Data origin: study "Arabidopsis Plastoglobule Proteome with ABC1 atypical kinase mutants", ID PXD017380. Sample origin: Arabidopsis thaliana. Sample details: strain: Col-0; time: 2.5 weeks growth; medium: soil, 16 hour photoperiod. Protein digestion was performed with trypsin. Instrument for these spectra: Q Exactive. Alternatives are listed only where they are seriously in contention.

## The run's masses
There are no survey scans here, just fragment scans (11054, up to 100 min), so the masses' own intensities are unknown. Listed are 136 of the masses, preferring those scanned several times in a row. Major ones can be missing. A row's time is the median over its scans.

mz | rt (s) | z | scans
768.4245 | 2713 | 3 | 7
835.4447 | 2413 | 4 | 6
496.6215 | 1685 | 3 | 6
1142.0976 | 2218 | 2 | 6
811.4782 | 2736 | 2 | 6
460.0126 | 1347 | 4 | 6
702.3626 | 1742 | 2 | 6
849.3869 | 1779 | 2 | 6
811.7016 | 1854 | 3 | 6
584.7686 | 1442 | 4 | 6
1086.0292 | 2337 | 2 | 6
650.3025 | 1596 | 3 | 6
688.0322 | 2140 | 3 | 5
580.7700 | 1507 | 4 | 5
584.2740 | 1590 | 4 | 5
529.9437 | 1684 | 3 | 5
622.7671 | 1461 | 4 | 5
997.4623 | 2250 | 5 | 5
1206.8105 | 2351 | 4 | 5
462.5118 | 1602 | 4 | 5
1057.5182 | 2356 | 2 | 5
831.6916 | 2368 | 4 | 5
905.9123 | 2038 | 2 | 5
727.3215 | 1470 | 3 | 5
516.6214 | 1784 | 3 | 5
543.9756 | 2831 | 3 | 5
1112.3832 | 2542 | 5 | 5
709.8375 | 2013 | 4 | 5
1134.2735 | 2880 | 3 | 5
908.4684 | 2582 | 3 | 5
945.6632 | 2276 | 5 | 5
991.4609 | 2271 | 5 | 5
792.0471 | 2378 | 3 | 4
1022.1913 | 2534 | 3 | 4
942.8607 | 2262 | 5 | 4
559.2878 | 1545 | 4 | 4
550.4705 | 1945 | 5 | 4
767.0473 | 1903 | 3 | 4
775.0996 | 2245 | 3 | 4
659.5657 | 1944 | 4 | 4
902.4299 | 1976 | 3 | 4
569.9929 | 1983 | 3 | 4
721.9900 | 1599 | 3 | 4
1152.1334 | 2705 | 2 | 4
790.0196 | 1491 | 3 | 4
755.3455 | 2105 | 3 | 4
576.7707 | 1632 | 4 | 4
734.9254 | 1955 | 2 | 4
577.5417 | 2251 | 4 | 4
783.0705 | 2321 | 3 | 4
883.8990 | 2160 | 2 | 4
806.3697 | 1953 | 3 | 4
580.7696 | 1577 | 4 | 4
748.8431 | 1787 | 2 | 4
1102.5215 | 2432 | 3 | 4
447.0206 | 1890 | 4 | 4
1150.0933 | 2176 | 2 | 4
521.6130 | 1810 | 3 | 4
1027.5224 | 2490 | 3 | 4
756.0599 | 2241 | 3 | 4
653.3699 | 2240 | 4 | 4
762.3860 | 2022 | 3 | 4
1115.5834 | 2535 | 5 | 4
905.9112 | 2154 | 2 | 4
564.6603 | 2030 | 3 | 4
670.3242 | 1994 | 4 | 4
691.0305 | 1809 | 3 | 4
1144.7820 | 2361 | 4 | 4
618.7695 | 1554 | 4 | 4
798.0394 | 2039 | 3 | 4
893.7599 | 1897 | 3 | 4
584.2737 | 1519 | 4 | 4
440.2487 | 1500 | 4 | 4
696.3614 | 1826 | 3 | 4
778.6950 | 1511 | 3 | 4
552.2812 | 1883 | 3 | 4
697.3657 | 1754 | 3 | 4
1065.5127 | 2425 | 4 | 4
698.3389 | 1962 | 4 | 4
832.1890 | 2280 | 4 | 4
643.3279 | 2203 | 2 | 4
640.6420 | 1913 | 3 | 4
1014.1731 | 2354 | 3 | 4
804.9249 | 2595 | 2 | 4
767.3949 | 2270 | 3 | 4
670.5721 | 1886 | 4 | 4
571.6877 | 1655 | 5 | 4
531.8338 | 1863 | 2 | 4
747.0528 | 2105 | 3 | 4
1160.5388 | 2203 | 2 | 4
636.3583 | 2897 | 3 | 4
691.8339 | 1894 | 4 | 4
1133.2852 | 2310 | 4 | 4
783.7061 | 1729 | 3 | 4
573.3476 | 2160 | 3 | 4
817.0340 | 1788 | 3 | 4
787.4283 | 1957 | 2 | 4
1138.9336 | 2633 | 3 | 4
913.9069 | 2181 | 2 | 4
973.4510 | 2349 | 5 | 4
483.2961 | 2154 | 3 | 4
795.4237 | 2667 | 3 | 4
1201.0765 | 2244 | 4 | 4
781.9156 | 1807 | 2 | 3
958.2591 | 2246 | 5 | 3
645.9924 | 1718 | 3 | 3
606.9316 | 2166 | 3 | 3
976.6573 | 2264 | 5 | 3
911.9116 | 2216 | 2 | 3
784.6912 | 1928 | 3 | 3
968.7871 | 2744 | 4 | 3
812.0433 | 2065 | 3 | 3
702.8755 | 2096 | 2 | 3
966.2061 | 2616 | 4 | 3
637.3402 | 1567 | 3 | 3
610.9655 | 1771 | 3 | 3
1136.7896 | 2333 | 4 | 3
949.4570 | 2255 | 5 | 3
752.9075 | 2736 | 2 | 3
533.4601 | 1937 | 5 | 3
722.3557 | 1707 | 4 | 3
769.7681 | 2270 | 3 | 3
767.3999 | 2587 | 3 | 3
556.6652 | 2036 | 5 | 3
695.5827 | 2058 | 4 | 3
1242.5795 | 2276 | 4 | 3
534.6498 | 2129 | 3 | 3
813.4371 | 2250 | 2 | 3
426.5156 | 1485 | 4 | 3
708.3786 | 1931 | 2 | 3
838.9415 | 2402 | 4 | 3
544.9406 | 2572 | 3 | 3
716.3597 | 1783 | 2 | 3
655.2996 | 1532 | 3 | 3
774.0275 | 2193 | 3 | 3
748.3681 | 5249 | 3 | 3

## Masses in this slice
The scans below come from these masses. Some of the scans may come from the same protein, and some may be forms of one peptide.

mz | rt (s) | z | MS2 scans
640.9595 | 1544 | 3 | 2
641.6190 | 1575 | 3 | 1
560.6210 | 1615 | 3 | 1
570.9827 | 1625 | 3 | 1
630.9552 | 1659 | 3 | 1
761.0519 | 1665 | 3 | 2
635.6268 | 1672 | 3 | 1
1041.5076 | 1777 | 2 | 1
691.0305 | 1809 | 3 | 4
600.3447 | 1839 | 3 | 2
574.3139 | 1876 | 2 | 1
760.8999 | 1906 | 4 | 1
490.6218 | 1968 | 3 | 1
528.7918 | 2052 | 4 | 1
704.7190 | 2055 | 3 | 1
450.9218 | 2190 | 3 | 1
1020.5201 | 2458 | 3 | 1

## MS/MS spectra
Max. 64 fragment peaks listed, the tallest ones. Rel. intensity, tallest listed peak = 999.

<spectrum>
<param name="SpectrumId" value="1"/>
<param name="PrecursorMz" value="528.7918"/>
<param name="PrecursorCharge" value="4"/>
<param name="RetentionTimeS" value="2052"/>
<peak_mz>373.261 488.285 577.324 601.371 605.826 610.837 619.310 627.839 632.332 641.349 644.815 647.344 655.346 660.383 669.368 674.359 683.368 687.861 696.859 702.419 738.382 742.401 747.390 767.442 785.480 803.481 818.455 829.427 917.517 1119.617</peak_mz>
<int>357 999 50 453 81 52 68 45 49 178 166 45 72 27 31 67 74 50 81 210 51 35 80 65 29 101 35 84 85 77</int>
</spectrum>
Fragment matches:
373.261	y_3 +VVR
488.285	y_4 +D
601.371	y_5 +L
702.419	y_6 +T
655.346	b_12++
696.859	b_13-H2O++
747.390	b_14-H2O++
Best hit: AGTYDEKKLFGVTTLDVVR (0.90)

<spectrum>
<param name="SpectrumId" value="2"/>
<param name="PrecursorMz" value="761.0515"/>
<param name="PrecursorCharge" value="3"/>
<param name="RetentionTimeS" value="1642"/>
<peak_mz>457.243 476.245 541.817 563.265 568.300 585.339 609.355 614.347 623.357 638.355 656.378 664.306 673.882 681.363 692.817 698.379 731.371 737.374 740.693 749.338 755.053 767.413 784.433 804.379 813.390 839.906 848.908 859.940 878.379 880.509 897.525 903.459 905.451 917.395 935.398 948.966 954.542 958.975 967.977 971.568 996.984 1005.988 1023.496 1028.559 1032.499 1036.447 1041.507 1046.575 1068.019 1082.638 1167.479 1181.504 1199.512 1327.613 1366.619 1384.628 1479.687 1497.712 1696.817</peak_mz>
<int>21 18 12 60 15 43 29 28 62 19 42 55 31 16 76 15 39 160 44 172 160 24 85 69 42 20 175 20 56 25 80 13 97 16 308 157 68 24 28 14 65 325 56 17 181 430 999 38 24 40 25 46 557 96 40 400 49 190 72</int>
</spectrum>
Fragment matches:
563.265	y_5
749.338	y_7 +GE
878.379	y_8 +E
935.398	y_9 +G
1036.447	y_10 +T
1199.512	y_11 +Y
1327.613	y_12 +K
664.306	y_12++
1384.628	y_13 +G
692.817	y_13++
1497.712	y_14 +L
813.390	y_15++ +Q
1696.817	y_16 +A
848.908	y_16++
905.451	y_17++ +L
948.966	y_18++ +S
1005.988	y_19++ +N
1041.507	y_20++ +A
737.374	y_21+++ +K
585.339	b_6
656.378	b_7 +A
784.433	b_8 +Q
897.525	b_9 +L
954.542	b_10 +G
1082.638	b_11 +K
541.817	b_11++
623.357	b_12++ +Y
673.882	b_13++ +T
859.940	b_17++
903.459	b_18++ +S
967.977	b_19++ +E
1032.499	b_20++ +E
1068.019	b_21++ +A
917.395	y_9-H2O
1181.504	y_11-H2O
1366.619	y_13-H2O
1479.687	y_14-H2O
804.379	y_15-H2O++
839.906	y_16-H2O++
996.984	y_19-H2O++
767.413	b_8-NH3
614.347	b_12-H2O++
958.975	b_19-H2O++
1023.496	b_20-H2O++
755.053	prec-H2O+++
Best hit: AKANSLAQLGKYTGEGESEEAK (0.99)

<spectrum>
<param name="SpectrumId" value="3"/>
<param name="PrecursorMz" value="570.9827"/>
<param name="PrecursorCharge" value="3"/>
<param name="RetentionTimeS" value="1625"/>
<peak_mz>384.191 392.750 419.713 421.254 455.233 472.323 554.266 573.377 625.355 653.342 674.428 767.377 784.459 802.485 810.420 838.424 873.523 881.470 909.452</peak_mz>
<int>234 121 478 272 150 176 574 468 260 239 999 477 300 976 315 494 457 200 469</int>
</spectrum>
Fragment matches:
472.323	y_4
573.377	y_5 +T
674.428	y_6 +T
802.485	y_7 +Q
873.523	y_8 +A
554.266	b_5
653.342	b_6 +V
767.377	b_7 +N
384.191	b_7++
838.424	b_8 +A
419.713	b_8++
909.452	b_9 +A
455.233	b_9++
784.459	y_7-H2O
881.470	a_9
Best hit: GRPENVNAAQTTLLAR (0.99)

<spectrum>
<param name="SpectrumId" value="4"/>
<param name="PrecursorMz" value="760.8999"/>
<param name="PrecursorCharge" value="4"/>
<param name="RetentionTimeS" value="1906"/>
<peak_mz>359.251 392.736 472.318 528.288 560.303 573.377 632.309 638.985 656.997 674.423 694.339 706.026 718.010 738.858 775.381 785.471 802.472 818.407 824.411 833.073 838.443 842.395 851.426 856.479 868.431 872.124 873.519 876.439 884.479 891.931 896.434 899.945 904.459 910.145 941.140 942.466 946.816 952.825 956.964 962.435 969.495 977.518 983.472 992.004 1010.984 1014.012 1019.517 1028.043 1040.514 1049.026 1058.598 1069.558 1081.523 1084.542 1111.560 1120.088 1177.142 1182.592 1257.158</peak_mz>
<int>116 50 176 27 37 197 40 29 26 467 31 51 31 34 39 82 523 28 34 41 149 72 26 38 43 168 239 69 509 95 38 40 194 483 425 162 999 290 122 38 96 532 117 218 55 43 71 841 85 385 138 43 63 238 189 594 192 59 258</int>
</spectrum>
Compared with scan 3, this peptide measures about 1329.64 Da heavier. Recurring here: that scan's y_5, y_6, y_7 and y_8. Moved by the same mass, divided by the ion's charge: scan 3's b_7++ to 1049.026 (b_18++ here), b_8++ to 1084.542 (b_19++ here).
Fragment matches:
573.377	y_5
674.423	y_6 +T
802.472	y_7 +Q
873.519	y_8 +A
1058.598	y_10 +NA
884.479	y_17++
977.518	y_18++ +W
1028.043	y_19++ +T
1177.142	y_21++ +LK[Carbamidomethyl]
1257.158	y_22++ +C[Carbamidomethyl]
838.443	y_22+++
872.124	y_23+++ +T
910.145	y_24+++ +N
952.825	y_25+++ +Q
694.339	b_12++
942.466	b_16++
992.004	b_17++ +V
1049.026	b_18++ +N
1084.542	b_19++ +A
392.736	y_7-H2O++
969.495	b_8-NH3
1069.558	b_9-H2O
876.439	b_15-H2O++
1040.514	b_18-NH3++
Best hit: ALQNTC[Carbamidomethyl]LK[Carbamidomethyl]TWGGRPENVNAAQTTLLAR (0.75); else anything else (0.25)

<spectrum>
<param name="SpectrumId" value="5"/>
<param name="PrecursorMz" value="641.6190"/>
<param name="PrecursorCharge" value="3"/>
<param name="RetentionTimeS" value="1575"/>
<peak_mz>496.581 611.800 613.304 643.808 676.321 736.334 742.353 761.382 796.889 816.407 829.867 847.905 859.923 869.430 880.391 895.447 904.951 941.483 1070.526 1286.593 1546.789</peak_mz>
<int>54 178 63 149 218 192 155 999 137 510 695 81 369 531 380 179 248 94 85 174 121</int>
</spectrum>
Fragment matches:
613.304	y_5
742.353	y_6 +E
941.483	y_8 +AK
1070.526	y_9 +E
1286.593	y_11 +SE
643.808	y_11++
829.867	y_15++
880.391	y_16++ +T
Best hit: YTGEGESEEAKEGM[Dioxidation]FVK (0.35); else anything else (0.65)

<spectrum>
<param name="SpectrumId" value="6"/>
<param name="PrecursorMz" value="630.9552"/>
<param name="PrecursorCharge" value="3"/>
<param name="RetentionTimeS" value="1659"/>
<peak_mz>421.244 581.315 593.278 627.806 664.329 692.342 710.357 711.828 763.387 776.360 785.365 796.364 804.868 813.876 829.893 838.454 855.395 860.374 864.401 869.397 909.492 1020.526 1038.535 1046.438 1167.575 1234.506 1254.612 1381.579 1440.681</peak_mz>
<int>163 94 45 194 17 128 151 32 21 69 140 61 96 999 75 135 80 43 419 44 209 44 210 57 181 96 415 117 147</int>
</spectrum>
Fragment matches:
581.315	y_5
710.357	y_6 +E
838.454	y_7 +K
909.492	y_8 +A
1038.535	y_9 +E
1167.575	y_10 +E
1254.612	y_11 +S
627.806	y_11++
1440.681	y_13 +GE
785.365	y_14++ +E
813.876	y_15++ +G
864.401	y_16++ +T
692.342	y_6-H2O
1020.526	y_9-H2O
776.360	y_14-H2O++
804.868	y_15-H2O++
855.395	y_16-H2O++
Best hit: YTGEGESEEAKEGMFVK (0.99)

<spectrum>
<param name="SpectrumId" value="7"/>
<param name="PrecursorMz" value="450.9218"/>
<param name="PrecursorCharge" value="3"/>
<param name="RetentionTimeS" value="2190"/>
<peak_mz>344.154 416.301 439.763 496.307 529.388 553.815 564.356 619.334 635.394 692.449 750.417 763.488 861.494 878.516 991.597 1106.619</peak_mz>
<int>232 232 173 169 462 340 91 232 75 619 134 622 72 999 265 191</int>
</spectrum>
Fragment matches:
416.301	y_3 +LRK
529.388	y_4 +L
692.449	y_5 +Y
763.488	y_6 +A
878.516	y_7 +D
439.763	y_7++
991.597	y_8 +L
496.307	y_8++
1106.619	y_9 +D
553.815	y_9++
619.334	y_10++ +M
861.494	y_7-NH3
Best hit: LMDLDAYLLRK (0.99)

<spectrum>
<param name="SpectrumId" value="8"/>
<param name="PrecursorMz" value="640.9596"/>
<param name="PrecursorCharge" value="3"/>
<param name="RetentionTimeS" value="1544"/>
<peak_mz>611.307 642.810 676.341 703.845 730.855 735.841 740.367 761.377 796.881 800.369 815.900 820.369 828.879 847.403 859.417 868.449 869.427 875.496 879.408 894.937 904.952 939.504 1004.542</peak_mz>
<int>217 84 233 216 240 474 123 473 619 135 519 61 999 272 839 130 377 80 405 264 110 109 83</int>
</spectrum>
Compared with scan 6, this peptide measures about 30.01 Da heavier. Shifted by that mass, divided by the ion's charge: scan 6's y_6 to 740.367, y_7 to 868.449, y_8 to 939.504, y_11++ to 642.810, y_14++ to 800.369.
Fragment matches:
740.367	y_6
868.449	y_7 +K
939.504	y_8 +A
642.810	y_11++ +SEE
735.841	y_13++ +GE
800.369	y_14++ +E
828.879	y_15++ +G
879.408	y_16++ +T
875.496	y_8-CH4SO
1004.542	y_9-CH4SO
703.845	y_13-CH4SO++
796.881	y_15-CH4SO++
820.369	y_15-NH3++
847.403	y_16-CH4SO++
Best hit: YTGEGESEEAKE[Methyl]GM[Oxidation]FVK (0.75); else YTGEGESEEAKEGM[Oxidation]FVK[Methyl] (0.05); else anything else (0.20)

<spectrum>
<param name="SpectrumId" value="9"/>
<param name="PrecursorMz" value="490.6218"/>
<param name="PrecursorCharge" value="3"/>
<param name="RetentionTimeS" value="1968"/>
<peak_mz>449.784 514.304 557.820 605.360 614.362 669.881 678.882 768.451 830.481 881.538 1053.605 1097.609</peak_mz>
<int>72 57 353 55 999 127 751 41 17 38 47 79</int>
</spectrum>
Fragment matches:
449.784	y_7++
514.304	y_8++ +E
557.820	y_9++ +S
614.362	y_10++ +I
678.882	y_11++ +E
768.451	y_6-NH3
881.538	y_7-NH3
1097.609	y_9-NH3
605.360	y_10-H2O++
669.881	y_11-H2O++
Best hit: IEISELNRVIQR (0.90)

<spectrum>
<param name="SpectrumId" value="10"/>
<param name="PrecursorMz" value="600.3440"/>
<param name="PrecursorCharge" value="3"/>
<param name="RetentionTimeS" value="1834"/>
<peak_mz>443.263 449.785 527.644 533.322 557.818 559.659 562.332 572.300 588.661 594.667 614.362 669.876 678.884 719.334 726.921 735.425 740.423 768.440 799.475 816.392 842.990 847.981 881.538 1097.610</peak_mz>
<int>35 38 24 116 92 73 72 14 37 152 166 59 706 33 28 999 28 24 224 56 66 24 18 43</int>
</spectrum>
Compared with scan 9, this peptide measures about 329.17 Da heavier. The peaks in common include that scan's y_7++, y_9++, y_10++ and y_11++.
Fragment matches:
449.785	y_7++
557.818	y_9++ +SE
614.362	y_10++ +I
678.884	y_11++ +E
735.425	y_12++ +I
799.475	y_13++ +K
533.322	y_13+++
842.990	y_14++ +S
562.332	y_14+++
443.263	b_4
572.300	b_5 +E
768.440	y_6-NH3
881.538	y_7-NH3
1097.610	y_9-NH3
669.876	y_11-H2O++
726.921	y_12-NH3++
594.667	prec-NH3+++
Best hit: NSKIEISELNRVIQR (0.99)

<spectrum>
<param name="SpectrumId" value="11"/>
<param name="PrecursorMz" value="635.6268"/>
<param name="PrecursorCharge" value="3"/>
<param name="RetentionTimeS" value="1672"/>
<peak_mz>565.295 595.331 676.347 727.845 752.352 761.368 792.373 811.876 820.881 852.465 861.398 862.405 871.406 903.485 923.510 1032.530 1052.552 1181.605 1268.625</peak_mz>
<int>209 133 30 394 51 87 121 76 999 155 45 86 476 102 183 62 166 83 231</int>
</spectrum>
Fragment matches:
595.331	y_5
852.465	y_7 +KE
923.510	y_8 +A
1052.552	y_9 +E
1181.605	y_10 +E
1268.625	y_11 +S
727.845	y_13++ +GE
792.373	y_14++ +E
820.881	y_15++ +G
871.406	y_16++ +T
811.876	y_15-H2O++
862.405	y_16-H2O++
Best hit: YTGEGESEEAKEGMFVK[Methyl] (0.30); else YTGEGESEEAKE[Methyl]GMFVK (0.15); else YTGEGESEEAK[Methyl]EGMFVK (0.15); else anything else (0.40)

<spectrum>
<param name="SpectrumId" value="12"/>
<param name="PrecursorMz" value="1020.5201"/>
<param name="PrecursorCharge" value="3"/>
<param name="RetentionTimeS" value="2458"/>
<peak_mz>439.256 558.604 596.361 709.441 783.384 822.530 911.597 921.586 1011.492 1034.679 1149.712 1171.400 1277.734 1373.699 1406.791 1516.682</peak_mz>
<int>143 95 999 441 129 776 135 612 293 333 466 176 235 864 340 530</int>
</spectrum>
Fragment matches:
596.361	y_6
709.441	y_7 +I
822.530	y_8 +I
921.586	y_9 +V
1034.679	y_10 +L
1149.712	y_11 +D
1277.734	y_13 +GA
1406.791	y_14 +E
1171.400	b_11
Best hit: SQVSGYM[Oxidation]GDDDLGKALEGADLVIIPAGVPR (0.90)

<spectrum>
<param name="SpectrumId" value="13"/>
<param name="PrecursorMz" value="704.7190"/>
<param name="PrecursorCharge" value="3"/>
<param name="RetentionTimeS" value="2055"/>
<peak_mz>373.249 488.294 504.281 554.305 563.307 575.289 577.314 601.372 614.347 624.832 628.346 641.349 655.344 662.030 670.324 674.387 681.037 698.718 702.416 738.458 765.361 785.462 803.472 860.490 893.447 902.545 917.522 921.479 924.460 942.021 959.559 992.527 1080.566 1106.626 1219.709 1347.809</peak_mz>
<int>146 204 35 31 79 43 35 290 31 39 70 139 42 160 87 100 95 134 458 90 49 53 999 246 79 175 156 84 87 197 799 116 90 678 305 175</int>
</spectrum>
The same neutral mass as scan 1, in a different charge state and at about the same time. Recurring here: that scan's b_12++, y_5 and y_6.
Fragment matches:
601.372	y_5
702.416	y_6 +T
803.472	y_7 +T
902.545	y_8 +V
959.559	y_9 +G
1106.626	y_10 +F
1219.709	y_11 +L
1347.809	y_12 +K
738.458	y_13++ +K
860.490	y_15++ +DE
942.021	y_16++ +Y
628.346	y_16+++
662.030	y_17+++ +T
681.037	y_18+++ +G
893.447	b_8
655.344	b_12++
785.462	y_7-H2O
698.718	prec-H2O+++
Best hit: AGTYDEKKLFGVTTLDVVR (0.99)

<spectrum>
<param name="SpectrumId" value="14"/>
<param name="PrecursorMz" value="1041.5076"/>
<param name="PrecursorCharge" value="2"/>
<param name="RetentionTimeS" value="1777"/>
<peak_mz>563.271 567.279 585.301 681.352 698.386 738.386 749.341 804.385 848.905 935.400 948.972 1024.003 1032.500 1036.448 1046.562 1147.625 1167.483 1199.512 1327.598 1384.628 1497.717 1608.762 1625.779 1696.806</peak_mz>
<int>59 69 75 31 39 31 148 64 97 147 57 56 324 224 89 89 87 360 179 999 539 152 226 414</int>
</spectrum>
Relative to scan 2, this peptide measures about 199.13 Da lighter. The peaks in common include that scan's y_10, y_11, y_12, y_13, y_14, y_16, y_16++ and y_18++. Shifted by that mass: scan 2's b_8 to 585.301 (b_6 here), b_9 to 698.386 (b_7 here).
Fragment matches:
563.271	y_5
749.341	y_7 +GE
935.400	y_9 +GE
1036.448	y_10 +T
1199.512	y_11 +Y
1327.598	y_12 +K
1384.628	y_13 +G
1497.717	y_14 +L
1625.779	y_15 +Q
1696.806	y_16 +A
848.905	y_16++
948.972	y_18++ +SL
585.301	b_6
698.386	b_7 +L
1046.562	b_10 +GKY
1147.625	b_11 +T
1608.762	y_15-NH3
804.385	y_15-H2O++
681.352	b_7-NH3
738.386	b_8-NH3
1032.500	prec-H2O++
Best hit: ANSLAQLGKYTGEGESEEAK (0.99)

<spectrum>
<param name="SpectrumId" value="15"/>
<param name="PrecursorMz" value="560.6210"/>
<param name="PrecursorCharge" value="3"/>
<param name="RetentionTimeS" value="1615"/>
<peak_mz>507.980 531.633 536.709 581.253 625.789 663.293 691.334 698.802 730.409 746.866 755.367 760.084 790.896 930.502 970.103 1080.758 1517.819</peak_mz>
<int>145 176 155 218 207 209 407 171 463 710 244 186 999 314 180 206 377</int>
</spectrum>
Fragment matches:
730.409	y_7
930.502	y_9 +EA
691.334	y_12++ +C[Carbamidomethyl]YK
755.367	y_13++ +Q
790.896	y_14++ +A
746.866	y_13-NH3++
Best hit: VAQC[Carbamidomethyl]YKEAGLNDIAK (0.90)

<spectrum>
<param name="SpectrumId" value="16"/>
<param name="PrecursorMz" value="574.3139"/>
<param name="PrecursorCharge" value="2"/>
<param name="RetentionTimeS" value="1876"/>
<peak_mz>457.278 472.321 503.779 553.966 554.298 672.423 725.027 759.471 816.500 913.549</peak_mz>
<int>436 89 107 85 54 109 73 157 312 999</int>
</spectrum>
Fragment matches:
472.321	y_4
759.471	y_7 +SSI
816.500	y_8 +G
913.549	y_9 +P
457.278	y_9++
Best hit: M[Oxidation]SPGSSIALLR (0.90)

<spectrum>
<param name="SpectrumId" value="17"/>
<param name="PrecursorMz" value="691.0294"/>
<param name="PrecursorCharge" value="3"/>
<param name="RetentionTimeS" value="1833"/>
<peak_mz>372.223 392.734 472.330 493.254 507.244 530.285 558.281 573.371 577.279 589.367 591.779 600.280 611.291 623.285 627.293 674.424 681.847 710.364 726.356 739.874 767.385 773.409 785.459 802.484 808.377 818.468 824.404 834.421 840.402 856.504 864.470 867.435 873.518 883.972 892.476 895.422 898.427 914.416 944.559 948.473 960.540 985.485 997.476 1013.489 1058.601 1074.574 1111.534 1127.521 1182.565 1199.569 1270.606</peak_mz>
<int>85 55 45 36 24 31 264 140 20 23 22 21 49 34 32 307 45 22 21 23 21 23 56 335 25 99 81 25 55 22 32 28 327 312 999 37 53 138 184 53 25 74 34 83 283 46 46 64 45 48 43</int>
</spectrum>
Relative to scan 3, this peptide measures about 360.14 Da heavier. Recurring here: that scan's y_4, y_5, y_6, y_7 and y_8. Shifted by that mass: scan 3's b_5 to 914.416 (b_8 here), b_6 to 1013.489 (b_9 here), b_7 to 1127.521 (b_10 here).
Fragment matches:
472.330	y_4
573.371	y_5 +T
674.424	y_6 +T
802.484	y_7 +Q
873.518	y_8 +A
944.559	y_9 +A
1058.601	y_10 +N
892.476	y_17++
558.281	b_5
914.416	b_8 +P[Oxidation]EN
1013.489	b_9 +V
507.244	b_9++
1127.521	b_10 +N
785.459	y_7-NH3
392.734	y_7-H2O++
856.504	y_8-NH3
883.972	y_17-NH3++
530.285	a_5
985.485	a_9
Best hit: TWGGRP[Oxidation]ENVNAAQTTLLAR (0.70); else anything else (0.30)

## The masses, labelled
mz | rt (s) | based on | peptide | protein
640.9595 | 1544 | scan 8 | YTGEGESEEAKE[Methyl]GM[Oxidation]FVK (uncertain) | FBA2 (or a close relative), if the peptide is right
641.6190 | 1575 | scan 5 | YTGEGESEEAKEGM[Dioxidation]FVK (only a guess) | FBA2 (or a close relative), if the peptide is right
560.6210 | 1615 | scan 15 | VAQC[Carbamidomethyl]YKEAGLNDIAK | Cyclin delta-3 (Q8RWU1)
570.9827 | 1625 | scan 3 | GRPENVNAAQTTLLAR | FBA2
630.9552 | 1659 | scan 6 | YTGEGESEEAKEGMFVK | FBA2 (or a close relative)
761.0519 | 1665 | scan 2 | AKANSLAQLGKYTGEGESEEAK | FBA2 (or a close relative)
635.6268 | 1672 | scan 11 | YTGEGESEEAKEGMFVK[Methyl] (only a guess) | FBA2 (or a close relative), if the peptide is right
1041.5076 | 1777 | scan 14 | ANSLAQLGKYTGEGESEEAK | FBA2 (or a close relative)
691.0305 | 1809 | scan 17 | TWGGRP[Oxidation]ENVNAAQTTLLAR (uncertain) | FBA2, if the peptide is right
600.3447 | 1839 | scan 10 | NSKIEISELNRVIQR | KRT1 of Homo sapiens (or a close relative), a contaminant
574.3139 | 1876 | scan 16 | M[Oxidation]SPGSSIALLR | Cyclin delta-3 (Q8RWU1)
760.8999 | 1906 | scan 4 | ALQNTC[Carbamidomethyl]LK[Carbamidomethyl]TWGGRPENVNAAQTTLLAR (uncertain) | FBA2, if the peptide is right
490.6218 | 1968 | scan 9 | IEISELNRVIQR | KRT1 of Homo sapiens (or a close relative), a contaminant
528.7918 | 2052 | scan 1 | AGTYDEKKLFGVTTLDVVR | At3g15020
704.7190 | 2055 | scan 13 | AGTYDEKKLFGVTTLDVVR | At3g15020
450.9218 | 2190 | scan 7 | LMDLDAYLLRK | Cyclin delta-3 (Q8RWU1)
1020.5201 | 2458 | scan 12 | SQVSGYM[Oxidation]GDDDLGKALEGADLVIIPAGVPR | At3g15020

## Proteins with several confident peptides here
- Scans 1, 12 and 13: 2 peptides of Malate dehydrogenase 2, mitochondrial (At3g15020, Q9LKA3). These scans cover residues 80-109 and 163-181 of its 341 residues.
- Scans 2, 3, 6 and 14: 4 peptides of Fructose-bisphosphate aldolase 2, chloroplastic (FBA2, Q944G9). These scans cover residues 351-394 of its 398 residues. 3 of the peptides could also come from a close relative. Scans 4, 5, 8, 11 and 17 may belong here too.
- Scans 7, 15 and 16: 3 peptides of Cyclin delta-3 (At2g23370, Q8RWU1). These scans cover residues 85-95, 167-177 and 320-334 of its 340 residues.
- Scans 9 and 10: 2 peptides of Keratin, type II cytoskeletal 1 (KRT1, P04264, Homo sapiens), a common contaminant. These scans cover residues 393-407 of its 644 residues.